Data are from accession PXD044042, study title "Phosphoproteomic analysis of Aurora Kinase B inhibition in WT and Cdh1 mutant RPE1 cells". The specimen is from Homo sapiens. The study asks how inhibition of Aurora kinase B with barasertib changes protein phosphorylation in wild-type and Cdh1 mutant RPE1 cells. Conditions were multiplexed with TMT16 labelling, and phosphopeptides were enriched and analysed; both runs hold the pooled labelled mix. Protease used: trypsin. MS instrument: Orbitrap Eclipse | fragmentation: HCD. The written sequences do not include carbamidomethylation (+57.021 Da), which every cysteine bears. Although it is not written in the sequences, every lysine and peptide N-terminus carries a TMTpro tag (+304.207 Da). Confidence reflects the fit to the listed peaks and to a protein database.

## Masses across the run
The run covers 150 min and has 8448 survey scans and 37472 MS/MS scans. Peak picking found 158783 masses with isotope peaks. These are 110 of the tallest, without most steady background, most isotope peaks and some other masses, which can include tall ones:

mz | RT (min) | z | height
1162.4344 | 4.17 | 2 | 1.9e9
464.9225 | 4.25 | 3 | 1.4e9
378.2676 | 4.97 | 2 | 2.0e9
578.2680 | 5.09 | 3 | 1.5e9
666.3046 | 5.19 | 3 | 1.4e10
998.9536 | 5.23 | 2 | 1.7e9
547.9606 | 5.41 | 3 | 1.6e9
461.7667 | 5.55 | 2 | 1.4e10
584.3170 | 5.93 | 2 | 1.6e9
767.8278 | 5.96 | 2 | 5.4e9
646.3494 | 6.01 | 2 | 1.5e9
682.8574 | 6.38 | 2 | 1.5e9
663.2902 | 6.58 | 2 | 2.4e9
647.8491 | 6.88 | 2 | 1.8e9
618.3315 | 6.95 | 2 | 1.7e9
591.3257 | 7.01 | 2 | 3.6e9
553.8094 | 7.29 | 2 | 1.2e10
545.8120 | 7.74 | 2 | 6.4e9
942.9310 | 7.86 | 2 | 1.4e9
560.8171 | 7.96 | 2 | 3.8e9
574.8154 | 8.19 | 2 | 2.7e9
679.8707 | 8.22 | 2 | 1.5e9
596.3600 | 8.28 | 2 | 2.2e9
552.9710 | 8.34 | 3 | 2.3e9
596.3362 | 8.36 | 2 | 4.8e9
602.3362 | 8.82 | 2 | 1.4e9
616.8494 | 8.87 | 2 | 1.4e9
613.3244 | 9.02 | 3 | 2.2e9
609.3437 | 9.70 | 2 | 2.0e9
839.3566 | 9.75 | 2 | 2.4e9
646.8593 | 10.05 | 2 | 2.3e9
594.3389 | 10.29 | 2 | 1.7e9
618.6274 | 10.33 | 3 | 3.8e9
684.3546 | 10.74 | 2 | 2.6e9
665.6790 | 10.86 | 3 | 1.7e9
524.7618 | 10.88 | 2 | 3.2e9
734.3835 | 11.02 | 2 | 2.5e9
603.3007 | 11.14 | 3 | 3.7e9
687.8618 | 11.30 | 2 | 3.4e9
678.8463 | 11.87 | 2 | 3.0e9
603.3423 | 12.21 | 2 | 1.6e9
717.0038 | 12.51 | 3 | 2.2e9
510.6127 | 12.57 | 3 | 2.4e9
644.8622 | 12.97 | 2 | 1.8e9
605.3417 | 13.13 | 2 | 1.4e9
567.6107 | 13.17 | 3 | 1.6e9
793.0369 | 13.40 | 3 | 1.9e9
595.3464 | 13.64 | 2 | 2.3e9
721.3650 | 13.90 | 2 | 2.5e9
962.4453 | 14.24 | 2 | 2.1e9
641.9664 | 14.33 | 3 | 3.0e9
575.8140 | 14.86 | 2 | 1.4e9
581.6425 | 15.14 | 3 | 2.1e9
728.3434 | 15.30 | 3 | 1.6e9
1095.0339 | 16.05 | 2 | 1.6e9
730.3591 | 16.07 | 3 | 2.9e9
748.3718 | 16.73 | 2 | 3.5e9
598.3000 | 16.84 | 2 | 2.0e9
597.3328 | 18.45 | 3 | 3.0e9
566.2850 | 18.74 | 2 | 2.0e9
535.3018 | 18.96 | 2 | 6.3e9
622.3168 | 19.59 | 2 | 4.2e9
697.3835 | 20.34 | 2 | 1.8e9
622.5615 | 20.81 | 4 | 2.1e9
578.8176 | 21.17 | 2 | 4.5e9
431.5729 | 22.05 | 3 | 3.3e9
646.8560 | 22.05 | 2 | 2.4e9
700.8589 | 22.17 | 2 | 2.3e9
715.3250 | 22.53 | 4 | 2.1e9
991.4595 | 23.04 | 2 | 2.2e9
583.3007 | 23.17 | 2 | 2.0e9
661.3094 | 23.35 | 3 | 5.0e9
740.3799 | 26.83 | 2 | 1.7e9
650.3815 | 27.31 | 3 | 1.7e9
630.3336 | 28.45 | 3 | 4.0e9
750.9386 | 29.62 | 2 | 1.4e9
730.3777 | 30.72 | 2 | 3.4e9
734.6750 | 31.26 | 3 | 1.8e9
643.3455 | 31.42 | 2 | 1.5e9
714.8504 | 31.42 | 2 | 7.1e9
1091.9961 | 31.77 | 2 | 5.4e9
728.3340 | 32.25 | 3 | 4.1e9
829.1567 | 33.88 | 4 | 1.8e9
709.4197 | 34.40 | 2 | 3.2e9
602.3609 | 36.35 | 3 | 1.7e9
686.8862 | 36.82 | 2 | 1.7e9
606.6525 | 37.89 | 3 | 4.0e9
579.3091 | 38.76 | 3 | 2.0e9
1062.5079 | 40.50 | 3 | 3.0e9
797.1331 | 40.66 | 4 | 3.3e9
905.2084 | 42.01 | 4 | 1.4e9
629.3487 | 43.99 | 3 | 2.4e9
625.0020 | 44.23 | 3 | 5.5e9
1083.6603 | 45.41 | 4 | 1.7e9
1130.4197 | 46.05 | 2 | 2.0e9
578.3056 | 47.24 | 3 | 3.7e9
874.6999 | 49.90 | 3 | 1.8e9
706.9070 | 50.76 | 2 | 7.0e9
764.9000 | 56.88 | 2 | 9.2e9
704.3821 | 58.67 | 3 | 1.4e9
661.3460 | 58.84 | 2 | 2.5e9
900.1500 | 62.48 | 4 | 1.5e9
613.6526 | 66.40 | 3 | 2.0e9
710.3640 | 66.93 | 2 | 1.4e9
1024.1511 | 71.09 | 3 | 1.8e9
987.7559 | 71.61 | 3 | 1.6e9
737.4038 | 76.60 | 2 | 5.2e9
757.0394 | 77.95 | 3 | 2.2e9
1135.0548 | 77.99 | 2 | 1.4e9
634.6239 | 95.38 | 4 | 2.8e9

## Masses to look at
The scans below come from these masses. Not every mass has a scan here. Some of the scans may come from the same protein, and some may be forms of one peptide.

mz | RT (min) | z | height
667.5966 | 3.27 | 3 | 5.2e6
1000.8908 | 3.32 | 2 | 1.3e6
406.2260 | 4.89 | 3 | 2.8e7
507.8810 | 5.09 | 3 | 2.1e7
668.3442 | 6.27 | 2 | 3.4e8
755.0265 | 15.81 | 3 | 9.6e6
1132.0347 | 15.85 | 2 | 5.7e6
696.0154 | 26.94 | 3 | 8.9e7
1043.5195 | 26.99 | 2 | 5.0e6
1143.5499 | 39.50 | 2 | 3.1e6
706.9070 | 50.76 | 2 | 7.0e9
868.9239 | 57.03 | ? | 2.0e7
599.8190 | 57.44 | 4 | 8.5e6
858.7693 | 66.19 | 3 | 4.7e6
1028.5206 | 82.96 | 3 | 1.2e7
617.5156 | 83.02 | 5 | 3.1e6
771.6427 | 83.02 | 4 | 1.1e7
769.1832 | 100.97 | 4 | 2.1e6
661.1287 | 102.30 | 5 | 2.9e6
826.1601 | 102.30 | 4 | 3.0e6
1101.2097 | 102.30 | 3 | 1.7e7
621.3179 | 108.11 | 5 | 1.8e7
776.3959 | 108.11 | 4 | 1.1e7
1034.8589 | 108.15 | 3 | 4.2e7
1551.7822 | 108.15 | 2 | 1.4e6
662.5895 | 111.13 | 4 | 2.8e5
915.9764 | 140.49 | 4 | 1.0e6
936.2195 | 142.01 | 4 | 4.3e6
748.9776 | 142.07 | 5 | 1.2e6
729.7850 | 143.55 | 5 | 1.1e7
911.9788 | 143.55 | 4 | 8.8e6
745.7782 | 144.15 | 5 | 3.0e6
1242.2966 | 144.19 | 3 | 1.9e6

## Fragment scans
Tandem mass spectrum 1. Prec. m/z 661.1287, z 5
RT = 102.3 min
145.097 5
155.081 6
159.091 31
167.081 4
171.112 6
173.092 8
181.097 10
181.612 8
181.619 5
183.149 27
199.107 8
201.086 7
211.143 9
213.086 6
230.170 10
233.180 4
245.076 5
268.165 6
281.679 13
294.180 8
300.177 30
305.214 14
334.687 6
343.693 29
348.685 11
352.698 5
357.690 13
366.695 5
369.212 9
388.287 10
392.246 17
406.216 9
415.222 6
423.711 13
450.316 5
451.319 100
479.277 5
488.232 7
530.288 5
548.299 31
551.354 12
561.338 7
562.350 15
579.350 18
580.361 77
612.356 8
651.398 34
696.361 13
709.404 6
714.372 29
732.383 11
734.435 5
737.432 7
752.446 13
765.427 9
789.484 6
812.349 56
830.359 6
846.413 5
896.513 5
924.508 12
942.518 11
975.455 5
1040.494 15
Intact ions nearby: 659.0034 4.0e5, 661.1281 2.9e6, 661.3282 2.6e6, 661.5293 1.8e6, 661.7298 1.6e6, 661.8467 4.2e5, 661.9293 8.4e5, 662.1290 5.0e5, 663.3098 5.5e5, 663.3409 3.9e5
Match: SSS[Phospho]PSPLPTLGPLWGTNGDGDETAEK (confidence 85%)
What each peak is:
| m/z | ion |
|---|---|
| 451.319 | y(1) |
| 580.361 | y(2) |
| 651.398 | y(3) |
| 752.446 | y(4) |
| 392.246 | b(1) |
| 479.277 | b(2) |
| 830.359 | b(5) |
| 1040.494 | b(7) |
| 562.350 | y(2)-18 |
| 281.679 | y(2)-18^2+ |
| 734.435 | y(4)-18 |
| 548.299 | b(3)-98 |
| 732.383 | b(5)-98 |
| 812.349 | b(5)-18 |
| 942.518 | b(7)-98 |
| 145.097 | internal TA-28 |
| 155.081 | internal GP |
| 171.112 | internal LG |
| 173.092 | internal TA |
| 181.097 | internal PT-18 |
| 183.149 | internal PL-28 |
| 199.107 | internal PT |
| 201.086 | internal AE |
| 211.143 | internal PL |
| 245.076 | internal DE |
| 268.165 | internal LGP |
| 369.212 | internal PTLG |
| 579.350 | internal PLPTLG |
| 159.091 | immonium W |
| 305.214 | intact tag |

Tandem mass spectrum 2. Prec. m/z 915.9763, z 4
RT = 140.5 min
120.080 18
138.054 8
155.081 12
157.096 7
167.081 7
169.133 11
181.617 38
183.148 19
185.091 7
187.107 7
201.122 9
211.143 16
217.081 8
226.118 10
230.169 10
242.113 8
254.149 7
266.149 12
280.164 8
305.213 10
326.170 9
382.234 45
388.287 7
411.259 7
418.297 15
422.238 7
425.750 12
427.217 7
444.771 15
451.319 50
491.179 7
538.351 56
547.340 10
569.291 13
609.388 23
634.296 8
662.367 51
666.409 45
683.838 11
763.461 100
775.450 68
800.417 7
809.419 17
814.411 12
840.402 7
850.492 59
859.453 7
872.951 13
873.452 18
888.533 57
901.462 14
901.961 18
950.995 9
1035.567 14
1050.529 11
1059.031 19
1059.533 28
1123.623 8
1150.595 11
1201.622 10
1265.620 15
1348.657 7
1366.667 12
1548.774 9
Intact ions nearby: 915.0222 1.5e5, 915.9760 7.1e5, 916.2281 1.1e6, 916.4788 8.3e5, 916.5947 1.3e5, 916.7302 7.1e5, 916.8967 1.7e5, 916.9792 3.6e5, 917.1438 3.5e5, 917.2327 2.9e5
Match: LEDILM[Oxidation]DDTLS[Phospho]PVGVTDPLLSSVSPGASK (confidence 99%)
What each peak is:
| m/z | ion |
|---|---|
| 451.319 | y(1) |
| 538.351 | y(2) |
| 609.388 | y(3) |
| 666.409 | y(4) |
| 763.461 | y(5) |
| 382.234 | y(5)^2+ |
| 850.492 | y(6) |
| 425.750 | y(6)^2+ |
| 1123.623 | y(9) |
| 418.297 | b(1) |
| 547.340 | b(2) |
| 662.367 | b(3) |
| 775.450 | b(4) |
| 888.533 | b(5) |
| 1035.567 | b(6) |
| 1150.595 | b(7) |
| 1265.620 | b(8) |
| 1366.667 | b(9) |
| 1201.622 | b(8)-64 |
| 1348.657 | b(9)-18 |
| 1548.774 | b(11)-98 |
| 155.081 | internal PG |
| 157.096 | internal VG |
| 167.081 | internal SP-18 |
| 183.148 | internal PL-28 |
| 185.091 | internal SP |
| 187.107 | internal SV |
| 201.122 | internal VT |
| 211.143 | internal PL |
| 217.081 | internal DT |
| 226.118 | internal PGA |
| 242.113 | internal SPG |
| 254.149 | internal PVG |
| 326.170 | internal DPL |
| 411.259 | internal PLLS |
| 427.217 | internal TDPL |
| 491.179 | internal LM[Oxidation]DD |
| 569.291 | internal PVGVTD |
| 305.213 | intact tag |

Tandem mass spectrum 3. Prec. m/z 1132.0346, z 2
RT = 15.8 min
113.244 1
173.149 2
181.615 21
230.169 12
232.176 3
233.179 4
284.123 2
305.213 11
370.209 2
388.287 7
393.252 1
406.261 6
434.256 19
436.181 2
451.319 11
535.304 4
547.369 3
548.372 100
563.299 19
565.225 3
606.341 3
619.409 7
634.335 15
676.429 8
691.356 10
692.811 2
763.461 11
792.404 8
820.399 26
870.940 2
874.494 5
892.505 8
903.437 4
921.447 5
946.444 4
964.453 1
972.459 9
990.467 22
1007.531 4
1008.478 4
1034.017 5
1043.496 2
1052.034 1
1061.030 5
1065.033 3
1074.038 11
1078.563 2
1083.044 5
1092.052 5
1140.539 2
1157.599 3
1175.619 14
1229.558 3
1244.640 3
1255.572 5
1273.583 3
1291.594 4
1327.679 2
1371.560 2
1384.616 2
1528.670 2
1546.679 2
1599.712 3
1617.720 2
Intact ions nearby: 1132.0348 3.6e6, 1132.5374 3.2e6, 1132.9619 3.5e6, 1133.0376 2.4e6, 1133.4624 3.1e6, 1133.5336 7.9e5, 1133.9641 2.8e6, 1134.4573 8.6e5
Match: EEAGETS[Phospho]PADESGAPK (confidence 99%)
What each peak is:
| m/z | ion |
|---|---|
| 451.319 | y(1) |
| 548.372 | y(2) |
| 619.409 | y(3) |
| 676.429 | y(4) |
| 763.461 | y(5) |
| 892.505 | y(6) |
| 1007.531 | y(7) |
| 1078.563 | y(8) |
| 1175.619 | y(9) |
| 434.256 | b(1) |
| 563.299 | b(2) |
| 634.335 | b(3) |
| 691.356 | b(4) |
| 820.399 | b(5) |
| 921.447 | b(6) |
| 1371.560 | b(10) |
| 874.494 | y(6)-18 |
| 1157.599 | y(9)-18 |
| 1244.640 | y(10)-98 |
| 903.437 | b(6)-18 |
| 990.467 | b(7)-98 |
| 1273.583 | b(10)-98 |
| 1546.679 | b(13)-98 |
| 1617.720 | b(14)-98 |
| 406.261 | a(1) |
| 535.304 | a(2) |
| 606.341 | a(3) |
| 792.404 | a(5) |
| 1083.044 | parent-98^2+ |
| 284.123 | internal PAD |
| 305.213 | intact tag |

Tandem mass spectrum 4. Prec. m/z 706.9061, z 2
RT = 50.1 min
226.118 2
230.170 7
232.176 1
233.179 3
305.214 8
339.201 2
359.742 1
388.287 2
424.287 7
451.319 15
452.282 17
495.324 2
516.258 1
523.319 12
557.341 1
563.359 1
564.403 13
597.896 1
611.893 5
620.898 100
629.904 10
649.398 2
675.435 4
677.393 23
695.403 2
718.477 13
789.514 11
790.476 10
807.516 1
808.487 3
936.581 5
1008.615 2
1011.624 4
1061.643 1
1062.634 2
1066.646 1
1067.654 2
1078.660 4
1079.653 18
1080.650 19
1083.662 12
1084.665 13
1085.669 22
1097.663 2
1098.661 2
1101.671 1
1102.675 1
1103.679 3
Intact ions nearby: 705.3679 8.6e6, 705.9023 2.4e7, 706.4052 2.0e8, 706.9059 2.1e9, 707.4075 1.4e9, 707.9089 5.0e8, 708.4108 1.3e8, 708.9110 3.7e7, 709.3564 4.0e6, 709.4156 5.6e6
Match: unidentified

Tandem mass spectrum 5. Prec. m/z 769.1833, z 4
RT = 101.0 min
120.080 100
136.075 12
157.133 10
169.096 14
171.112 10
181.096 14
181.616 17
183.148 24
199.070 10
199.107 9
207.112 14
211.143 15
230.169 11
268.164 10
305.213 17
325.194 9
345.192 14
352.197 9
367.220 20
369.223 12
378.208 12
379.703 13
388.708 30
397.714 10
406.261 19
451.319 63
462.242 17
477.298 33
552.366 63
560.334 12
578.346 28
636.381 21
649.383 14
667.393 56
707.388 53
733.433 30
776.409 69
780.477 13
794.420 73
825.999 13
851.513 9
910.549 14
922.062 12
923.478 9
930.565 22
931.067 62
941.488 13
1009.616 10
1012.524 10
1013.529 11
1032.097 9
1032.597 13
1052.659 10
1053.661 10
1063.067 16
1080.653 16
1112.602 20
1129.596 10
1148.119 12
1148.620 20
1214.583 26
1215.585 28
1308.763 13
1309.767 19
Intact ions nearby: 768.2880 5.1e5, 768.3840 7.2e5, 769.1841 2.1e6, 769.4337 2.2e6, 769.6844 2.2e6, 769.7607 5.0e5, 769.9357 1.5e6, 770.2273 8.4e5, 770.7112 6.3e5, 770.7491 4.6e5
Match: TATESFASDPILYRPVAVALDTK (confidence 99%)
What each peak is:
| m/z | ion |
|---|---|
| 451.319 | y(1) |
| 552.366 | y(2) |
| 667.393 | y(3) |
| 780.477 | y(4) |
| 851.513 | y(5) |
| 930.565 | y(14)^2+ |
| 406.261 | b(1) |
| 477.298 | b(2) |
| 578.346 | b(3) |
| 707.388 | b(4) |
| 794.420 | b(5) |
| 941.488 | b(6) |
| 1012.524 | b(7) |
| 1214.583 | b(9) |
| 649.383 | y(3)-18 |
| 325.194 | y(3)-18^2+ |
| 560.334 | b(3)-18 |
| 776.409 | b(5)-18 |
| 923.478 | b(6)-18 |
| 171.112 | internal VA |
| 183.148 | internal PI-28 |
| 211.143 | internal PI |
| 268.164 | internal PVA |
| 120.080 | immonium F |
| 136.075 | immonium Y |
| 305.213 | intact tag |
| 1013.529 | b(7) iso1 |
| 1215.585 | b(9) iso1 |

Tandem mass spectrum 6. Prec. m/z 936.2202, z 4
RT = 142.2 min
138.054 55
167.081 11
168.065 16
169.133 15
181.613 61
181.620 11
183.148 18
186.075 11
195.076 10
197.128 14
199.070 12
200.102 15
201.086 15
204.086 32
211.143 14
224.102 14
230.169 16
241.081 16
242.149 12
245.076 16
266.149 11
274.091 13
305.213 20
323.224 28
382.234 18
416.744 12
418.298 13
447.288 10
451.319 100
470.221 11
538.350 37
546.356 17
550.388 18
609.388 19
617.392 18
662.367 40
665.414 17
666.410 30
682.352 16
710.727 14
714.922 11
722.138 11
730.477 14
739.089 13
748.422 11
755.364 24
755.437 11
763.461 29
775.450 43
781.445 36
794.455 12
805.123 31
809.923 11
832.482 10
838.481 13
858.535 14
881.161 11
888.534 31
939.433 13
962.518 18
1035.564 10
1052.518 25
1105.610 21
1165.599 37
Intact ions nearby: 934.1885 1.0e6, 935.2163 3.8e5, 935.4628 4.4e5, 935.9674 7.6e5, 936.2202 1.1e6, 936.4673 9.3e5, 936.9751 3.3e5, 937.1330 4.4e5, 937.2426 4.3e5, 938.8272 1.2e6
Match: LEDILM[Oxidation]DDTLS[Phospho]PVGVTDPLLSSVS[Phospho]PGASK at M+1 (confidence 55%); else LEDILM[Oxidation]DDT[Phospho]LSPVGVTDPLLSSVS[Phospho]PGASK at M+1 (confidence 25%); else LEDILM[Oxidation]DDTLSPVGVT[Phospho]DPLLSSVS[Phospho]PGASK at M+1 (confidence 5%)
The fragments leave the site open.
What each peak is (top candidate):
| m/z | ion |
|---|---|
| 451.319 | y(1) |
| 538.350 | y(2) |
| 609.388 | y(3) |
| 666.410 | y(4) |
| 763.461 | y(5) |
| 382.234 | y(5)^2+ |
| 418.298 | b(1) |
| 662.367 | b(3) |
| 775.450 | b(4) |
| 888.534 | b(5) |
| 1035.564 | b(6) |
| 832.482 | y(6)-98 |
| 416.744 | y(6)-98^2+ |
| 1105.610 | y(9)-98 |
| 714.922 | y(12)-98^2+ |
| 305.213 | intact tag |

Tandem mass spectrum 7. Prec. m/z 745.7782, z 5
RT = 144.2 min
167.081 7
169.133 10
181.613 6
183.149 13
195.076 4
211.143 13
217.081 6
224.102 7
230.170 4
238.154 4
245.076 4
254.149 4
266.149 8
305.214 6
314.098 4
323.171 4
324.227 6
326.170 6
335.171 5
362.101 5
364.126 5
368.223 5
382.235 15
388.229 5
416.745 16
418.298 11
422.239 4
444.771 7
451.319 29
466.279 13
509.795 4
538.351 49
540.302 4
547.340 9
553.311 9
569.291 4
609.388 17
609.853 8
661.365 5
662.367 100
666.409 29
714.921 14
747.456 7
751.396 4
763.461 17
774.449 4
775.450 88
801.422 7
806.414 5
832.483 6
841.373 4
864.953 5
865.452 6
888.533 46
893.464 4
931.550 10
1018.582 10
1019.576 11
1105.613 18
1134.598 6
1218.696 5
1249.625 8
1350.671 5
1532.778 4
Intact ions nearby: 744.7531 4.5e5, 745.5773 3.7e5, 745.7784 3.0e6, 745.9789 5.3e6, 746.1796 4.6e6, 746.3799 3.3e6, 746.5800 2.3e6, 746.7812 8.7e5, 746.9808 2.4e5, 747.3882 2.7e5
Compared with scan 2, the neutral mass is about 63.98 Da heavier. Recurring here: that scan's b(4), b(5), y(1), y(2), y(3), y(4), y(5) and y(5)^2+.
Match: LEDILMDDTLS[Phospho]PVGVTDPLLSSVS[Phospho]PGASK (confidence 98%)
What each peak is:
| m/z | ion |
|---|---|
| 451.319 | y(1) |
| 538.351 | y(2) |
| 609.388 | y(3) |
| 666.409 | y(4) |
| 763.461 | y(5) |
| 382.235 | y(5)^2+ |
| 418.298 | b(1) |
| 547.340 | b(2) |
| 662.367 | b(3) |
| 775.450 | b(4) |
| 888.533 | b(5) |
| 1019.576 | b(6) |
| 1134.598 | b(7) |
| 1249.625 | b(8) |
| 1350.671 | b(9) |
| 832.483 | y(6)-98 |
| 416.745 | y(6)-98^2+ |
| 931.550 | y(7)-98 |
| 466.279 | y(7)-98^2+ |
| 1018.582 | y(8)-98 |
| 509.795 | y(8)-98^2+ |
| 1105.613 | y(9)-98 |
| 553.311 | y(9)-98^2+ |
| 1218.696 | y(10)-98 |
| 609.853 | y(10)-98^2+ |
| 714.921 | y(12)-98^2+ |
| 1532.778 | b(11)-98 |
| 747.456 | a(4) |
| 183.149 | internal PL-28 |
| 211.143 | internal PL |
| 217.081 | internal DT |
| 245.076 | internal ED |
| 254.149 | internal PVG |
| 324.227 | internal PLL |
| 326.170 | internal DPL |
| 362.101 | internal MDD |
| 364.126 | internal S[Phospho]PV |
| 569.291 | internal PVGVTD |
| 305.214 | intact tag |

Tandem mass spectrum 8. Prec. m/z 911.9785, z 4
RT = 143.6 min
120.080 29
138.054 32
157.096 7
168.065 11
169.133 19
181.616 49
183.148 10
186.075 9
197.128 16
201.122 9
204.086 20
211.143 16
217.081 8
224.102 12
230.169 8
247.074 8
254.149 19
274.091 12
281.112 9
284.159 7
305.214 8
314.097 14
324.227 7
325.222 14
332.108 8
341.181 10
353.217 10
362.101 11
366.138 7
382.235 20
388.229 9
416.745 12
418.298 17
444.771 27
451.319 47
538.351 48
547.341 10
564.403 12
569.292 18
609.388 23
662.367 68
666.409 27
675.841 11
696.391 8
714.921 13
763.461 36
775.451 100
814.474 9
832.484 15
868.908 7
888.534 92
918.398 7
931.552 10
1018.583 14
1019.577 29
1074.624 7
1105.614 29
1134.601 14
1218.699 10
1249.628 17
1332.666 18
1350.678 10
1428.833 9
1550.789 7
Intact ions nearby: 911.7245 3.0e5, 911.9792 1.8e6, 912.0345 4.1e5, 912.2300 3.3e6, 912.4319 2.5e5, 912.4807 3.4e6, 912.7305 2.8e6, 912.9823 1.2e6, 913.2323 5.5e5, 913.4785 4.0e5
Relative to scan 7, the neutral mass is about 79.97 Da lighter. Shared peaks include that scan's b(8), b(9), y(1), y(2), y(3), y(4), y(5) and y(5)^2+.
Match: LEDILMDDTLSPVGVTDPLLSSVS[Phospho]PGASK (confidence 99%)
What each peak is:
| m/z | ion |
|---|---|
| 451.319 | y(1) |
| 538.351 | y(2) |
| 609.388 | y(3) |
| 666.409 | y(4) |
| 763.461 | y(5) |
| 382.235 | y(5)^2+ |
| 418.298 | b(1) |
| 547.341 | b(2) |
| 662.367 | b(3) |
| 775.451 | b(4) |
| 888.534 | b(5) |
| 1019.577 | b(6) |
| 1134.601 | b(7) |
| 1249.628 | b(8) |
| 1350.678 | b(9) |
| 1550.789 | b(11) |
| 832.484 | y(6)-98 |
| 416.745 | y(6)-98^2+ |
| 931.552 | y(7)-98 |
| 1018.583 | y(8)-98 |
| 1105.614 | y(9)-98 |
| 1218.699 | y(10)-98 |
| 1428.833 | y(12)-98 |
| 714.921 | y(12)-98^2+ |
| 1332.666 | b(9)-18 |
| 157.096 | internal VG |
| 169.133 | internal PV-28 |
| 183.148 | internal PL-28 |
| 197.128 | internal PV |
| 201.122 | internal LS |
| 211.143 | internal PL |
| 217.081 | internal DT |
| 247.074 | internal MD |
| 254.149 | internal PVG |
| 284.159 | internal SPV |
| 314.097 | internal DDT-18 |
| 324.227 | internal PLL |
| 332.108 | internal DDT |
| 341.181 | internal SPVG |
| 353.217 | internal PVGV |
| 362.101 | internal MDD |
| 569.292 | internal PVGVTD |
| 305.214 | intact tag |

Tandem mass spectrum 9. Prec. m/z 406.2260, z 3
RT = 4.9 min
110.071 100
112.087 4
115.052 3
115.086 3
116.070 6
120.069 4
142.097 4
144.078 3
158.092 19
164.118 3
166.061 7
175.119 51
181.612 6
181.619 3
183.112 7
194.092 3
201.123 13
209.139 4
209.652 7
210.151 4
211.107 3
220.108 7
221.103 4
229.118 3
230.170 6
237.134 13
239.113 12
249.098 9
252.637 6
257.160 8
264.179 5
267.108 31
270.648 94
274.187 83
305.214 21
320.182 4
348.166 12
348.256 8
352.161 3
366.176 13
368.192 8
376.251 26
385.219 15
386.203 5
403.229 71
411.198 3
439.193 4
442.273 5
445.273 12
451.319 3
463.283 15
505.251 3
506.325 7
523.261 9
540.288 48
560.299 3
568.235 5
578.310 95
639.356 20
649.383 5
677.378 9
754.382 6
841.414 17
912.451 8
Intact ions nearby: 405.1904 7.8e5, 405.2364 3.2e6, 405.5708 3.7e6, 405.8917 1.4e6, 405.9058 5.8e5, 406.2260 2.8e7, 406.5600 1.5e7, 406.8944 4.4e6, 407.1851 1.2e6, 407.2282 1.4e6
Match: ASDVHEVR (confidence 99%)
What each peak is:
| m/z | ion |
|---|---|
| 175.119 | y(1) |
| 274.187 | y(2) |
| 403.229 | y(3) |
| 540.288 | y(4) |
| 270.648 | y(4)^2+ |
| 639.356 | y(5) |
| 320.182 | y(5)^2+ |
| 754.382 | y(6) |
| 841.414 | y(7) |
| 376.251 | b(1) |
| 463.283 | b(2) |
| 578.310 | b(3) |
| 677.378 | b(4) |
| 158.092 | y(1)-17 |
| 257.160 | y(2)-17 |
| 385.219 | y(3)-18 |
| 386.203 | y(3)-17 |
| 523.261 | y(4)-17 |
| 445.273 | b(2)-18 |
| 560.299 | b(3)-18 |
| 348.256 | a(1) |
| 649.383 | a(4) |
| 201.123 | internal EV-28 |
| 209.139 | internal VH-28 |
| 211.107 | internal EV-18 |
| 229.118 | internal EV |
| 237.134 | internal VH |
| 239.113 | internal HE-28 |
| 249.098 | internal HE-18 |
| 267.108 | internal HE |
| 348.166 | internal VHE-18 |
| 352.161 | internal DVH |
| 366.176 | internal VHE |
| 439.193 | internal SDVH |
| 110.071 | immonium H |
| 112.087 | immonium R-17 |
| 305.214 | intact tag |

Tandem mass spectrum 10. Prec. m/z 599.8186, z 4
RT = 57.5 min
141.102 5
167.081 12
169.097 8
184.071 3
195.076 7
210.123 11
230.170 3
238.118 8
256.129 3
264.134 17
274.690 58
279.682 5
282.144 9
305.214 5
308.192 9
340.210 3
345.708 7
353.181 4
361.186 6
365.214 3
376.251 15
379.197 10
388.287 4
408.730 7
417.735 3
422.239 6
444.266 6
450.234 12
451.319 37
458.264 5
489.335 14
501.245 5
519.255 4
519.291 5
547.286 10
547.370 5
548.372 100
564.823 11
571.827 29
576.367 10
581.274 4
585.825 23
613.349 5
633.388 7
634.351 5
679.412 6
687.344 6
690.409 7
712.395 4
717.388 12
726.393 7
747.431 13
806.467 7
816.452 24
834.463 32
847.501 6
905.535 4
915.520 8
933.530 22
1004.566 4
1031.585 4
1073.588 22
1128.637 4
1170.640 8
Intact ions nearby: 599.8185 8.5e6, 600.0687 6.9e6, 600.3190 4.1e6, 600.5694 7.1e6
Match: ALSGGGSVAS[Phospho]PPPSPAMPK (confidence 99%)
What each peak is:
| m/z | ion |
|---|---|
| 451.319 | y(1) |
| 548.372 | y(2) |
| 274.690 | y(2)^2+ |
| 679.412 | y(3) |
| 340.210 | y(3)^2+ |
| 847.501 | y(5) |
| 1031.585 | y(7) |
| 1128.637 | y(8) |
| 564.823 | y(8)^2+ |
| 613.349 | y(9)^2+ |
| 376.251 | b(1) |
| 489.335 | b(2) |
| 576.367 | b(3) |
| 633.388 | b(4) |
| 690.409 | b(5) |
| 747.431 | b(6) |
| 834.463 | b(7) |
| 933.530 | b(8) |
| 1004.566 | b(9) |
| 816.452 | b(7)-18 |
| 915.520 | b(8)-18 |
| 1073.588 | b(10)-98 |
| 1170.640 | b(11)-98 |
| 806.467 | a(7) |
| 905.535 | a(8) |
| 141.102 | internal PA-28 |
| 169.097 | internal PA |
| 238.118 | internal SPA-18 |
| 256.129 | internal SPA |
| 264.134 | internal PPS-18 |
| 282.144 | internal PPS |
| 353.181 | internal PSPA |
| 379.197 | internal PPPS |
| 450.234 | internal PPSPA |
| 547.286 | internal PPPSPA |
| 581.274 | internal PPSPAM |
| 305.214 | intact tag |

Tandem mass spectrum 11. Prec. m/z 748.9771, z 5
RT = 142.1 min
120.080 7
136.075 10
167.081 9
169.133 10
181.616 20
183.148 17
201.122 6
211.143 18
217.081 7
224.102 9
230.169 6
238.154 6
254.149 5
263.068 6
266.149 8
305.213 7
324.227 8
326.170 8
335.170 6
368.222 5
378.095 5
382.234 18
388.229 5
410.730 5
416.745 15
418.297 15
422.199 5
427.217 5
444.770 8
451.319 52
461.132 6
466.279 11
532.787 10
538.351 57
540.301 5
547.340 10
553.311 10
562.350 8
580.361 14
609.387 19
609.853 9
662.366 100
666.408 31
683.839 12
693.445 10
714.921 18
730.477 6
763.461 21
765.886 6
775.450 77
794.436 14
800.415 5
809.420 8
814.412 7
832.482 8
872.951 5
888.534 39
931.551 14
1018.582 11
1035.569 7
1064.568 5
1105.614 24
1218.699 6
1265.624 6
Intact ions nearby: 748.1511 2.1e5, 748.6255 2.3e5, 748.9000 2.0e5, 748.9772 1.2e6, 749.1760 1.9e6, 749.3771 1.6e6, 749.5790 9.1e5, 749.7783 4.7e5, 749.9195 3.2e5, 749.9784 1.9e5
Compared with scan 2, the neutral mass is about 79.97 Da heavier. Recurring here: scan 2's b(6), b(8), y(1), y(2), y(3), y(4), y(5) and y(5)^2+.
Match: LEDILM[Oxidation]DDTLS[Phospho]PVGVTDPLLSSVS[Phospho]PGASK (confidence 95%)
What each peak is:
| m/z | ion |
|---|---|
| 451.319 | y(1) |
| 538.351 | y(2) |
| 609.387 | y(3) |
| 666.408 | y(4) |
| 763.461 | y(5) |
| 382.234 | y(5)^2+ |
| 418.297 | b(1) |
| 547.340 | b(2) |
| 662.366 | b(3) |
| 775.450 | b(4) |
| 888.534 | b(5) |
| 1035.569 | b(6) |
| 1265.624 | b(8) |
| 832.482 | y(6)-98 |
| 416.745 | y(6)-98^2+ |
| 931.551 | y(7)-98 |
| 466.279 | y(7)-98^2+ |
| 1018.582 | y(8)-98 |
| 1105.614 | y(9)-98 |
| 553.311 | y(9)-98^2+ |
| 1218.699 | y(10)-98 |
| 609.853 | y(10)-98^2+ |
| 714.921 | y(12)-98^2+ |
| 183.148 | internal PL-28 |
| 201.122 | internal VT |
| 211.143 | internal PL |
| 217.081 | internal DT |
| 254.149 | internal PVG |
| 263.068 | internal M[Oxidation]D |
| 324.227 | internal PLL |
| 326.170 | internal DPL |
| 378.095 | internal M[Oxidation]DD |
| 427.217 | internal TDPL |
| 305.213 | intact tag |

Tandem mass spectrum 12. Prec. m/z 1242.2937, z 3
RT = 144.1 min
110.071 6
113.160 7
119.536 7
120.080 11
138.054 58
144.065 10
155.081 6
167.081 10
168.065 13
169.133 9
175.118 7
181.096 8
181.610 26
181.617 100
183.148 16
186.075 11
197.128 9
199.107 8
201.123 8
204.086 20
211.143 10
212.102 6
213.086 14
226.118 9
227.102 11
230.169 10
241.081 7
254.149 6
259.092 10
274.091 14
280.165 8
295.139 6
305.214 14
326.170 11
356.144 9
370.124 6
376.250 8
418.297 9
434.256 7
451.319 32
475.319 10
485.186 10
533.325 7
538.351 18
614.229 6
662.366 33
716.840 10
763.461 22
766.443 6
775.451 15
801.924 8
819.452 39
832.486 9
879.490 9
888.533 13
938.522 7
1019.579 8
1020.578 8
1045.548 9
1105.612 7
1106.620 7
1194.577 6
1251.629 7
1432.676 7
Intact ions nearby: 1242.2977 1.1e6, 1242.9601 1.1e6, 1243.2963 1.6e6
Match: LEDILMDDTLS[Phospho]PVGVTDPLLSSVS[Phospho]PGASK (confidence 45%); else LEDILMDDT[Phospho]LSPVGVTDPLLSSVS[Phospho]PGASK (confidence 20%); else LEDILMDDTLSPVGVT[Phospho]DPLLSSVS[Phospho]PGASK (confidence 5%)
The fragments leave the site open.
What each peak is (top candidate):
| m/z | ion |
|---|---|
| 451.319 | y(1) |
| 538.351 | y(2) |
| 763.461 | y(5) |
| 418.297 | b(1) |
| 662.366 | b(3) |
| 775.451 | b(4) |
| 888.533 | b(5) |
| 1019.579 | b(6) |
| 832.486 | y(6)-98 |
| 1105.612 | y(9)-98 |
| 305.214 | intact tag |
| 1020.578 | b(6) iso1 |
| 1106.620 | y(9)-98 iso1 |

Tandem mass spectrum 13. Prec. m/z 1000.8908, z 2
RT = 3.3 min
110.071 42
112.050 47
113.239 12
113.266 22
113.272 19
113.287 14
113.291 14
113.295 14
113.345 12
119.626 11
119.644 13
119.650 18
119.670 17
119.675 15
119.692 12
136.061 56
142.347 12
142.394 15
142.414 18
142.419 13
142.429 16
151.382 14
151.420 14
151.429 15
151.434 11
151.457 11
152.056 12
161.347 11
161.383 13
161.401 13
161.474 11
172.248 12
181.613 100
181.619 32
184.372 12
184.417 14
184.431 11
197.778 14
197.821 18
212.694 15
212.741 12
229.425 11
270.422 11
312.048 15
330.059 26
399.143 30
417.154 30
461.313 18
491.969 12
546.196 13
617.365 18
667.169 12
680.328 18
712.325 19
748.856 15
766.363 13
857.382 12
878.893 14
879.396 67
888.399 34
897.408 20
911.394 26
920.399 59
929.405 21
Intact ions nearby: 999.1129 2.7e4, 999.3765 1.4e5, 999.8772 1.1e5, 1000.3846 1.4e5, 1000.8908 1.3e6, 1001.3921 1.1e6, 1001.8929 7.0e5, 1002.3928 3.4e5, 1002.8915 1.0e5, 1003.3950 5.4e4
Match: RSS[Phospho]M[Oxidation]SM[Oxidation]EETEHTC (confidence 40%); else RS[Phospho]SM[Oxidation]SM[Oxidation]EETEHTC (confidence 25%); else RSSM[Oxidation]S[Phospho]M[Oxidation]EETEHTC (confidence 15%); else RSSM[Oxidation]SM[Oxidation]EET[Phospho]EHTC (confidence 10%)
The fragments leave the site open.
What each peak is (top candidate):
| m/z | ion |
|---|---|
| 417.154 | y(3) |
| 546.196 | y(4) |
| 461.313 | b(1) |
| 399.143 | y(3)-18 |
| 617.365 | b(3)-98 |
| 110.071 | immonium H |

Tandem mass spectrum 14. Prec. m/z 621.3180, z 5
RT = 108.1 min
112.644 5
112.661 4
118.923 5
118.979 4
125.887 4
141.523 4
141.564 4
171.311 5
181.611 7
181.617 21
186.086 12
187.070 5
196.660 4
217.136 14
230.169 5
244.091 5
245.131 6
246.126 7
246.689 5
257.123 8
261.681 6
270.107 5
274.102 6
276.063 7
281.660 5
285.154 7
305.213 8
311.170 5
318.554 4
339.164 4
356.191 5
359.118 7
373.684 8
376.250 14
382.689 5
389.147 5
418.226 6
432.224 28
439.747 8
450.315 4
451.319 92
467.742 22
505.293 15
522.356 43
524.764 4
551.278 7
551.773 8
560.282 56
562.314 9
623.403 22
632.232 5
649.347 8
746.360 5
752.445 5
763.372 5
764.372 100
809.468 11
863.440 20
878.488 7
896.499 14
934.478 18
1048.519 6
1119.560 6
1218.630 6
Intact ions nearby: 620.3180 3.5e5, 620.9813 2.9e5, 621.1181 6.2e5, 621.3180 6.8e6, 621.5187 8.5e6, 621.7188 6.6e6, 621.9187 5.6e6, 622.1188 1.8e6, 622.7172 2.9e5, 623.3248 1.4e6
Match: AEGSDVANAVLDGADCIMLSGETAK (confidence 99%)
What each peak is:
| m/z | ion |
|---|---|
| 451.319 | y(1) |
| 522.356 | y(2) |
| 261.681 | y(2)^2+ |
| 623.403 | y(3) |
| 752.445 | y(4) |
| 809.468 | y(5) |
| 896.499 | y(6) |
| 376.250 | b(1) |
| 505.293 | b(2) |
| 562.314 | b(3) |
| 649.347 | b(4) |
| 764.372 | b(5) |
| 863.440 | b(6) |
| 934.478 | b(7) |
| 1048.519 | b(8) |
| 1119.560 | b(9) |
| 1218.630 | b(10) |
| 878.488 | y(6)-18 |
| 439.747 | y(6)-18^2+ |
| 746.360 | b(5)-18 |
| 186.086 | internal AN |
| 187.070 | internal EG |
| 217.136 | internal IM-28 |
| 244.091 | internal DGA |
| 245.131 | internal IM |
| 257.123 | internal ANA |
| 274.102 | internal EGS |
| 276.063 | internal DC |
| 285.154 | internal VAN |
| 356.191 | internal VANA |
| 359.118 | internal DGAD |
| 389.147 | internal DCI |
| 305.213 | intact tag |

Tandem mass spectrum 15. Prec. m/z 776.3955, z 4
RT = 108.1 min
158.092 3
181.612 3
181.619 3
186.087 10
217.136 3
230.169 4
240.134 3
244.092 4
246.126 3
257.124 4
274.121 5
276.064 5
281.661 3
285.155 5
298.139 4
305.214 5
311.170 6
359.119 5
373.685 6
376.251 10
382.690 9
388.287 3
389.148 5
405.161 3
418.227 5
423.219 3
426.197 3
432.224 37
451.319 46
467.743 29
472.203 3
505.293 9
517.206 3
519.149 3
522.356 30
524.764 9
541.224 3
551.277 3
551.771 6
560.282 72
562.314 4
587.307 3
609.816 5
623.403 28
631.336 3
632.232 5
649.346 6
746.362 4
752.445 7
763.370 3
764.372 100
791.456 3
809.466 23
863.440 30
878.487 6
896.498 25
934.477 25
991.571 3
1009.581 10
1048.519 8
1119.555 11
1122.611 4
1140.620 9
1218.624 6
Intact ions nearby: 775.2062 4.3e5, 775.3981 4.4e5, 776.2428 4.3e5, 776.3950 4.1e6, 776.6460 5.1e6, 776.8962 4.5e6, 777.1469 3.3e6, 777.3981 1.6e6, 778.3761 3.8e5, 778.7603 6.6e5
Same neutral mass as scan 14, in a different charge state and at about the same time. Shared peaks include that scan's b(9), b(10), y(1), y(2), y(3), y(4), y(5) and y(6).
Match: AEGSDVANAVLDGADCIMLSGETAK (confidence 99%)
What each peak is:
| m/z | ion |
|---|---|
| 451.319 | y(1) |
| 522.356 | y(2) |
| 623.403 | y(3) |
| 752.445 | y(4) |
| 809.466 | y(5) |
| 896.498 | y(6) |
| 1009.581 | y(7) |
| 1140.620 | y(8) |
| 376.251 | b(1) |
| 505.293 | b(2) |
| 562.314 | b(3) |
| 649.346 | b(4) |
| 764.372 | b(5) |
| 863.440 | b(6) |
| 934.477 | b(7) |
| 1048.519 | b(8) |
| 1119.555 | b(9) |
| 1218.624 | b(10) |
| 791.456 | y(5)-18 |
| 878.487 | y(6)-18 |
| 991.571 | y(7)-18 |
| 1122.611 | y(8)-18 |
| 631.336 | b(4)-18 |
| 746.362 | b(5)-18 |
| 158.092 | internal AN-28 |
| 186.087 | internal AN |
| 244.092 | internal DGA |
| 246.126 | internal CI-28 |
| 257.124 | internal ANA |
| 274.121 | internal CI |
| 276.064 | internal DC |
| 285.155 | internal VAN |
| 359.119 | internal DGAD |
| 389.148 | internal DCI |
| 405.161 | internal CIM |
| 305.214 | intact tag |

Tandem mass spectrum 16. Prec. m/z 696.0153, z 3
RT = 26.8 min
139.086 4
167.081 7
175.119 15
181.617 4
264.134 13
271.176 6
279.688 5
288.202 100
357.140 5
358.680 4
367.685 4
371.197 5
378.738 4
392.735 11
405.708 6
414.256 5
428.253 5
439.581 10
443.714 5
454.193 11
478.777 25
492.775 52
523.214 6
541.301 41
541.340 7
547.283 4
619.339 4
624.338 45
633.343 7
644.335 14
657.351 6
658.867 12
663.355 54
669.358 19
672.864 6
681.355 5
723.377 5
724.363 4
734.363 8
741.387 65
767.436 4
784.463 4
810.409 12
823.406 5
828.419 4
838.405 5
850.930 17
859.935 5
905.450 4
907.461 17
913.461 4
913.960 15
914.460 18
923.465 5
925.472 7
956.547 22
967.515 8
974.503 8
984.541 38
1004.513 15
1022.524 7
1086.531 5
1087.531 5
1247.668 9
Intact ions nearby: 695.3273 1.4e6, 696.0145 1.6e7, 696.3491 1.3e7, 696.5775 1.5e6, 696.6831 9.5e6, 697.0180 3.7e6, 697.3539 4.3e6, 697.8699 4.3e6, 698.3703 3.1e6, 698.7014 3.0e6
Match: PRPEAEPPS[Phospho]PPSGDLR (confidence 99%)
What each peak is:
| m/z | ion |
|---|---|
| 175.119 | y(1) |
| 288.202 | y(2) |
| 547.283 | y(5) |
| 644.335 | y(6) |
| 741.387 | y(7) |
| 371.197 | y(7)^2+ |
| 279.688 | b(2)^2+ |
| 784.463 | b(4) |
| 392.735 | b(4)^2+ |
| 428.253 | b(5)^2+ |
| 984.541 | b(6) |
| 492.775 | b(6)^2+ |
| 541.301 | b(7)^2+ |
| 271.176 | y(2)-17 |
| 723.377 | y(7)-18 |
| 724.363 | y(7)-17 |
| 810.409 | y(8)-98 |
| 405.708 | y(8)-98^2+ |
| 907.461 | y(9)-98 |
| 1004.513 | y(10)-98 |
| 541.340 | b(2)-17 |
| 767.436 | b(4)-17 |
| 967.515 | b(6)-17 |
| 1247.668 | b(9)-98 |
| 624.338 | b(9)-98^2+ |
| 672.864 | b(10)-98^2+ |
| 850.930 | b(14)-98^2+ |
| 956.547 | a(6) |
| 663.355 | parent-98^3+ |
| 357.140 | internal PSGD |
| 454.193 | internal PPSGD |

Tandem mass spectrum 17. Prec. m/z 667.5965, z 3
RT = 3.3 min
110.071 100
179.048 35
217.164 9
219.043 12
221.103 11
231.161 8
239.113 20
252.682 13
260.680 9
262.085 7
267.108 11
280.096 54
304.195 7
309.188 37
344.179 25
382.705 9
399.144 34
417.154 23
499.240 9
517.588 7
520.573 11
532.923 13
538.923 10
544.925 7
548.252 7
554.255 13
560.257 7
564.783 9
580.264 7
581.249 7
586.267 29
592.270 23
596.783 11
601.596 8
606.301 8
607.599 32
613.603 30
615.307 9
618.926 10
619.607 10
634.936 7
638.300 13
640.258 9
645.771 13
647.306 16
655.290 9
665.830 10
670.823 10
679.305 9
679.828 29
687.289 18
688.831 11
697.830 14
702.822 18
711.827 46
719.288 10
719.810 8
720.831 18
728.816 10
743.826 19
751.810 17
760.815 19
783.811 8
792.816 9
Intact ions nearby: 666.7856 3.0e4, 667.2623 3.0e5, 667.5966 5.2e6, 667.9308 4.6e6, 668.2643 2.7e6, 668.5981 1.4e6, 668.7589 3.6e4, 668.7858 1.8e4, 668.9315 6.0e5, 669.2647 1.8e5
Match: RSS[Phospho]M[Oxidation]SM[Oxidation]EETEHTC (confidence 75%); else RS[Phospho]SM[Oxidation]SM[Oxidation]EETEHTC (confidence 20%)
The fragments leave the site open.
What each peak is (top candidate):
| m/z | ion |
|---|---|
| 179.048 | y(1) |
| 280.096 | y(2) |
| 417.154 | y(3) |
| 231.161 | b(1)^2+ |
| 792.816 | b(10)^2+ |
| 262.085 | y(2)-18 |
| 399.144 | y(3)-18 |
| 309.188 | b(3)-98^2+ |
| 382.705 | b(4)-98^2+ |
| 679.305 | b(9)-98^2+ |
| 719.288 | b(9)-18^2+ |
| 743.826 | b(10)-98^2+ |
| 783.811 | b(10)-18^2+ |
| 634.936 | parent-98^3+ |
| 110.071 | immonium H |

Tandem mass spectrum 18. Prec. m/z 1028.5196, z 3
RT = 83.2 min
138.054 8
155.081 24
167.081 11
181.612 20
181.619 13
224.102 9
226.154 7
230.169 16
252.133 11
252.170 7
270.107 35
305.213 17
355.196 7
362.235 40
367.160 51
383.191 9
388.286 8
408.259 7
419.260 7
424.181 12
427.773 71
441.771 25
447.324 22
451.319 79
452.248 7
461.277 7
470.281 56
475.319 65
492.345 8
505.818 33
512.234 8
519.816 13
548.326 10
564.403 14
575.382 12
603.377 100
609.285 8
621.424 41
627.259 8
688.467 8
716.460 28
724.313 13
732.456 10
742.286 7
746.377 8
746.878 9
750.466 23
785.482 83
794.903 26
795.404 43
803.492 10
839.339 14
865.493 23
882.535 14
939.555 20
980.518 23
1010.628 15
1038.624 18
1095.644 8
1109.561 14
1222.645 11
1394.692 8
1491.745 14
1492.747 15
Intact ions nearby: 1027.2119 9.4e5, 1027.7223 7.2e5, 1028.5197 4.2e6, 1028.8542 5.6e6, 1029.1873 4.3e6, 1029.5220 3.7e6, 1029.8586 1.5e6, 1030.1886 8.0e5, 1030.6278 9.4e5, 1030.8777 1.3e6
Match: GIQLS[Phospho]PGVGSSAGPPGDLEDDEGLK (confidence 99%)
What each peak is:
| m/z | ion |
|---|---|
| 451.319 | y(1) |
| 564.403 | y(2) |
| 621.424 | y(3) |
| 750.466 | y(4) |
| 865.493 | y(5) |
| 1109.561 | y(7) |
| 1222.645 | y(8) |
| 1394.692 | y(10) |
| 1491.745 | y(11) |
| 746.377 | y(11)^2+ |
| 794.903 | y(12)^2+ |
| 362.235 | b(1) |
| 475.319 | b(2) |
| 603.377 | b(3) |
| 716.460 | b(4) |
| 980.518 | b(6) |
| 732.456 | y(4)-18 |
| 785.482 | b(5)-98 |
| 882.535 | b(6)-98 |
| 939.555 | b(7)-98 |
| 1038.624 | b(8)-98 |
| 1095.644 | b(9)-98 |
| 447.324 | a(2) |
| 575.382 | a(3) |
| 688.467 | a(4) |
| 155.081 | internal PG |
| 252.133 | internal GPP |
| 270.107 | internal PGD |
| 367.160 | internal PPGD |
| 383.191 | internal PGDL |
| 512.234 | internal PGDLE |
| 609.285 | internal PPGDLE |
| 627.259 | internal PGDLED |
| 305.213 | intact tag |
| 746.878 | y(11)^2+ iso1 |
| 795.404 | y(12)^2+ iso1 |
| 1492.747 | y(11) iso1 |

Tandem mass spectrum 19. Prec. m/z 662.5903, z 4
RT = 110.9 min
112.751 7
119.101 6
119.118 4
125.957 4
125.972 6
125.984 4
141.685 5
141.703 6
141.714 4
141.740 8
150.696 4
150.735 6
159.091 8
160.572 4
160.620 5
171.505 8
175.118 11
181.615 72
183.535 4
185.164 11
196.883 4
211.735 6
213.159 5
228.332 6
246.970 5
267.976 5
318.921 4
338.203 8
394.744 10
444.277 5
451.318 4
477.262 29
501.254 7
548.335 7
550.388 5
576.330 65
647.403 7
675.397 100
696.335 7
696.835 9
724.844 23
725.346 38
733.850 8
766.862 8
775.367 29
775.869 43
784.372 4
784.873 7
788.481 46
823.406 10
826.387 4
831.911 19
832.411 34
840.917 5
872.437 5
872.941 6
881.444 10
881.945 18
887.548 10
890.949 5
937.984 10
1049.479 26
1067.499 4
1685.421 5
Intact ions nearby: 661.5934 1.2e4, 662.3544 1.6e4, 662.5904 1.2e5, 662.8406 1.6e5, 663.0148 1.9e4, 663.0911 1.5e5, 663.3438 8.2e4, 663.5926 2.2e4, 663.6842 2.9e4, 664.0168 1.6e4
Match: GDVVIVLTGWRPGS[Phospho]GFTNTMR (confidence 85%); else GDVVIVLTGWRPGSGFT[Phospho]NTMR (confidence 5%)
The fragments leave the site open.
What each peak is (top candidate):
| m/z | ion |
|---|---|
| 175.118 | y(1) |
| 826.387 | y(7) |
| 477.262 | b(2) |
| 576.330 | b(3) |
| 675.397 | b(4) |
| 788.481 | b(5) |
| 887.548 | b(6) |
| 1049.479 | y(10)-98 |
| 696.335 | y(12)-98^2+ |
| 724.844 | y(13)-98^2+ |
| 775.367 | y(14)-98^2+ |
| 831.911 | y(15)-98^2+ |
| 881.444 | y(16)-98^2+ |
| 937.984 | y(17)-98^2+ |
| 548.335 | a(3) |
| 647.403 | a(4) |
| 185.164 | internal VI-28 |
| 213.159 | internal VI |
| 501.254 | internal TGWR |
| 159.091 | immonium W |
| 696.835 | y(12)-98^2+ iso1 |
| 725.346 | y(13)-98^2+ iso1 |
| 775.869 | y(14)-98^2+ iso1 |
| 832.411 | y(15)-98^2+ iso1 |
| 881.945 | y(16)-98^2+ iso1 |

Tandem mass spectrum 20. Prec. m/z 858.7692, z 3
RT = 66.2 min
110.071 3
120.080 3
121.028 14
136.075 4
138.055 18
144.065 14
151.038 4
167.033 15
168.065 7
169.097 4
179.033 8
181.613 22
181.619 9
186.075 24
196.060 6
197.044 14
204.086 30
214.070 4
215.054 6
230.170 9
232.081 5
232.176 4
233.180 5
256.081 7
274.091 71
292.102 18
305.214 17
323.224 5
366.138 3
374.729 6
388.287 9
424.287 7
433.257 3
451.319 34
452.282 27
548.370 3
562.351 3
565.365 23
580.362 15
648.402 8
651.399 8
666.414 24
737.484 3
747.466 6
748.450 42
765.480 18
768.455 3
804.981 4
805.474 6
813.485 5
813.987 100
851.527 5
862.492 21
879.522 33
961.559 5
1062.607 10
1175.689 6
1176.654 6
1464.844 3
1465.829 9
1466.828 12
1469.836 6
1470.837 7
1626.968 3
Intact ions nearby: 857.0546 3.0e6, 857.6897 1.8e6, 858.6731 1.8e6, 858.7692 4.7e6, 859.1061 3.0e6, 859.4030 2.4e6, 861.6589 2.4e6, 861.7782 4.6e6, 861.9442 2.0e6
Match: FIT[Glycan:O-HexNAc1Hex1NeuAc2]VNPAEK (confidence 90%)
What each peak is:
| m/z | ion |
|---|---|
| 451.319 | y(1) |
| 580.362 | y(2) |
| 651.399 | y(3) |
| 748.450 | y(4) |
| 374.729 | y(4)^2+ |
| 862.492 | y(5) |
| 961.559 | y(6) |
| 1062.607 | y(7) |
| 1175.689 | y(8) |
| 452.282 | b(1) |
| 565.365 | b(2) |
| 666.414 | b(3) |
| 765.480 | b(4) |
| 879.522 | b(5) |
| 1176.654 | b(8) |
| 562.351 | y(2)-18 |
| 648.402 | b(3)-18 |
| 747.466 | b(4)-18 |
| 424.287 | a(1) |
| 737.484 | a(4) |
| 851.527 | a(5) |
| 138.055 | oxonium HexNAc fragment |
| 144.065 | oxonium HexNAc fragment |
| 168.065 | oxonium HexNAc-2H2O |
| 186.075 | oxonium HexNAc-H2O |
| 204.086 | oxonium HexNAc |
| 274.091 | oxonium NeuAc-H2O |
| 292.102 | oxonium NeuAc |
| 366.138 | oxonium HexHexNAc |
| 813.987 | Y0^2+ |
| 1626.968 | Y0 |
| 169.097 | internal PA |
| 120.080 | immonium F |
| 305.214 | intact tag |

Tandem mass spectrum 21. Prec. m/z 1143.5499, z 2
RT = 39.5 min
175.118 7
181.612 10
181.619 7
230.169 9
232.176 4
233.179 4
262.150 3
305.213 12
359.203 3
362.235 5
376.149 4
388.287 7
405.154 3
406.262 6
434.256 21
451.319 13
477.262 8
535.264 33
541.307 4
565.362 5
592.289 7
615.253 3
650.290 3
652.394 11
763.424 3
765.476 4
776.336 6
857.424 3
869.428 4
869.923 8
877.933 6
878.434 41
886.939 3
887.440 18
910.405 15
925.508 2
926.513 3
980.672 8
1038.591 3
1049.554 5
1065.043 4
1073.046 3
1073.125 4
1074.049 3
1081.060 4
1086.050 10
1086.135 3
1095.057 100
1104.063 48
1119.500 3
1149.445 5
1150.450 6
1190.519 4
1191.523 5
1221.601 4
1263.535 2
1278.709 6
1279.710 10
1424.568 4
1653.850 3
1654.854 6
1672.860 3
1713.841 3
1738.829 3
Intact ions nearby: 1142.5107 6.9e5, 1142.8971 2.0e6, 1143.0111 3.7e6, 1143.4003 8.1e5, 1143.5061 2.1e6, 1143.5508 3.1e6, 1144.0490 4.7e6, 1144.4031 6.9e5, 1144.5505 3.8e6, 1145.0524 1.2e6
Match: EPPTIRPNS[Phospho]PYDLCSR (confidence 80%); else EPPT[Phospho]IRPNSPYDLCSR (confidence 10%)
The fragments leave the site open.
What each peak is (top candidate):
| m/z | ion |
|---|---|
| 175.118 | y(1) |
| 262.150 | y(2) |
| 535.264 | y(4) |
| 650.290 | y(5) |
| 910.405 | y(7) |
| 434.256 | b(1) |
| 405.154 | y(3)-17 |
| 1190.519 | y(10)-98 |
| 877.933 | y(15)-98^2+ |
| 1278.709 | b(9)-98 |
| 1653.850 | b(12)-98 |
| 406.262 | a(1) |
| 305.213 | intact tag |
| 1191.523 | y(10)-98 iso1 |
| 1279.710 | b(9)-98 iso1 |

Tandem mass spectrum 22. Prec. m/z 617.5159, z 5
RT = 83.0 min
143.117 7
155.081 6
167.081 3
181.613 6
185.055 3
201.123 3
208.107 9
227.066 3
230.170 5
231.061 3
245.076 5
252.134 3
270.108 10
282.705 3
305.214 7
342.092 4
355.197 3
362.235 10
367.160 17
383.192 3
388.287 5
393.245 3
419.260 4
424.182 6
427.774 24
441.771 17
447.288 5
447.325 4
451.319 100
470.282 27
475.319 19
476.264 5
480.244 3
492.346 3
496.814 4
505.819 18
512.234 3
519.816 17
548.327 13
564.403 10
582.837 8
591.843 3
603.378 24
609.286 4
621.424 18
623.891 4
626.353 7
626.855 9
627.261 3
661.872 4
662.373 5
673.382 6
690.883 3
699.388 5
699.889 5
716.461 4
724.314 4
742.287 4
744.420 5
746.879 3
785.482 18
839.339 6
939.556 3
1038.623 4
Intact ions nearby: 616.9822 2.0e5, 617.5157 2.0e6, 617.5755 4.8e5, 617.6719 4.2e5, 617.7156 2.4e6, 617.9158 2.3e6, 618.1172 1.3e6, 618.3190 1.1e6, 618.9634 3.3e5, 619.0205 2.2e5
Same neutral mass as scan 18, in a different charge state and at about the same time. The peaks in common include scan 18's b(1), b(2), b(3), b(4), y(1), y(2) and y(3).
Match: GIQLS[Phospho]PGVGSSAGPPGDLEDDEGLK (confidence 90%)
What each peak is:
| m/z | ion |
|---|---|
| 451.319 | y(1) |
| 564.403 | y(2) |
| 282.705 | y(2)^2+ |
| 621.424 | y(3) |
| 362.235 | b(1) |
| 475.319 | b(2) |
| 603.378 | b(3) |
| 716.461 | b(4) |
| 785.482 | b(5)-98 |
| 939.556 | b(7)-98 |
| 1038.623 | b(8)-98 |
| 447.325 | a(2) |
| 252.134 | internal GPP |
| 270.108 | internal PGD |
| 367.160 | internal PPGD |
| 383.192 | internal PGDL |
| 480.244 | internal PPGDL |
| 512.234 | internal PGDLE |
| 609.286 | internal PPGDLE |
| 627.261 | internal PGDLED |
| 305.214 | intact tag |

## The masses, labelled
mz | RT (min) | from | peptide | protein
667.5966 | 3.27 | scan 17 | RSS[Phospho]M[Oxidation]SM[Oxidation]EETEHTC (site uncertain) | MITF
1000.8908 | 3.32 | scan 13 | RSS[Phospho]M[Oxidation]SM[Oxidation]EETEHTC (site uncertain) | MITF
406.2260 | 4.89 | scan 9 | ASDVHEVR | PKM
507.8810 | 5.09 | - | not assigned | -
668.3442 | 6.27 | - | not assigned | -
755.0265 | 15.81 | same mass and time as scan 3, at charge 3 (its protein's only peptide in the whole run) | EEAGETS[Phospho]PADESGAPK | ZHX1 (rests on one peptide)
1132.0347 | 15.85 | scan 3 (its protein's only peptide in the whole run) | EEAGETS[Phospho]PADESGAPK | ZHX1 (rests on one peptide)
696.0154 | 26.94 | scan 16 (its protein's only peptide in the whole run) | PRPEAEPPS[Phospho]PPSGDLR | TBC1D22A (rests on one peptide)
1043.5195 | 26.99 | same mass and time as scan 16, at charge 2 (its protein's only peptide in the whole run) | PRPEAEPPS[Phospho]PPSGDLR | TBC1D22A (rests on one peptide)
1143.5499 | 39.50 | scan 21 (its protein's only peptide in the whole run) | EPPTIRPNS[Phospho]PYDLCSR (site uncertain) | USP28 (rests on one peptide)
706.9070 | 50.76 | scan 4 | not assigned | -
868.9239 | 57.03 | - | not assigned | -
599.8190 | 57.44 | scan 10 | ALSGGGSVAS[Phospho]PPPSPAMPK | GIGYF1
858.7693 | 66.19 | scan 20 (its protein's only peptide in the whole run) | FIT[Glycan:O-HexNAc1Hex1NeuAc2]VNPAEK | PTPRG (rests on one peptide)
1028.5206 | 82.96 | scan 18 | GIQLS[Phospho]PGVGSSAGPPGDLEDDEGLK | GIGYF1
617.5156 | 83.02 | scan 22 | GIQLS[Phospho]PGVGSSAGPPGDLEDDEGLK | GIGYF1
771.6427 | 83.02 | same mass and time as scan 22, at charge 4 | GIQLS[Phospho]PGVGSSAGPPGDLEDDEGLK | GIGYF1
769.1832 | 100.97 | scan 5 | TATESFASDPILYRPVAVALDTK | PKM
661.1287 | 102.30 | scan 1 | SSS[Phospho]PSPLPTLGPLWGTNGDGDETAEK | GIGYF1
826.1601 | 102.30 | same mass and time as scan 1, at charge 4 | SSS[Phospho]PSPLPTLGPLWGTNGDGDETAEK | GIGYF1
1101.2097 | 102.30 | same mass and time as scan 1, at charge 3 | SSS[Phospho]PSPLPTLGPLWGTNGDGDETAEK | GIGYF1
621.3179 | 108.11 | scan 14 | AEGSDVANAVLDGADCIMLSGETAK | PKM
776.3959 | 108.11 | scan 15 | AEGSDVANAVLDGADCIMLSGETAK | PKM
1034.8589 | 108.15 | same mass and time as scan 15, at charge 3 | AEGSDVANAVLDGADCIMLSGETAK | PKM
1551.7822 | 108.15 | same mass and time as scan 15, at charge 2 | AEGSDVANAVLDGADCIMLSGETAK | PKM
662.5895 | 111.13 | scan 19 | GDVVIVLTGWRPGS[Phospho]GFTNTMR (site uncertain) | PKM
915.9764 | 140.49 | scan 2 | LEDILM[Oxidation]DDTLS[Phospho]PVGVTDPLLSSVSPGASK | MITF
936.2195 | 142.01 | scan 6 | LEDILM[Oxidation]DDTLS[Phospho]PVGVTDPLLSSVS[Phospho]PGASK at M+1 (site uncertain) | MITF
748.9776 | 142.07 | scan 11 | LEDILM[Oxidation]DDTLS[Phospho]PVGVTDPLLSSVS[Phospho]PGASK | MITF
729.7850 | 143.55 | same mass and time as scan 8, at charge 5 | LEDILMDDTLSPVGVTDPLLSSVS[Phospho]PGASK | MITF
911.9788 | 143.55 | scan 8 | LEDILMDDTLSPVGVTDPLLSSVS[Phospho]PGASK | MITF
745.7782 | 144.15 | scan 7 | LEDILMDDTLS[Phospho]PVGVTDPLLSSVS[Phospho]PGASK | MITF
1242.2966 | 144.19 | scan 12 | LEDILMDDTLS[Phospho]PVGVTDPLLSSVS[Phospho]PGASK (only a guess) | MITF, if the peptide is right

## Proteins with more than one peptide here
- Scans 1, 10, 18 and 22: 3 peptides of GRB10-interacting GYF protein 1 (GIGYF1, O75420). These scans cover residues 15-33, 366-391 and 402-426 of its 1035 residues.
- Scans 2, 6, 7, 8, 11, 13 and 17: 2 peptides of Microphthalmia-associated transcription factor (MITF, O75030). These scans cover residues 481-509 and 514-526 of its 526 residues. Scan 12 may belong here too.
- Scans 5, 9, 14, 15 and 19: 4 peptides of Pyruvate kinase PKM (PKM, P14618). These scans cover residues 93-115, 248-255, 343-367 and 506-526 of its 531 residues.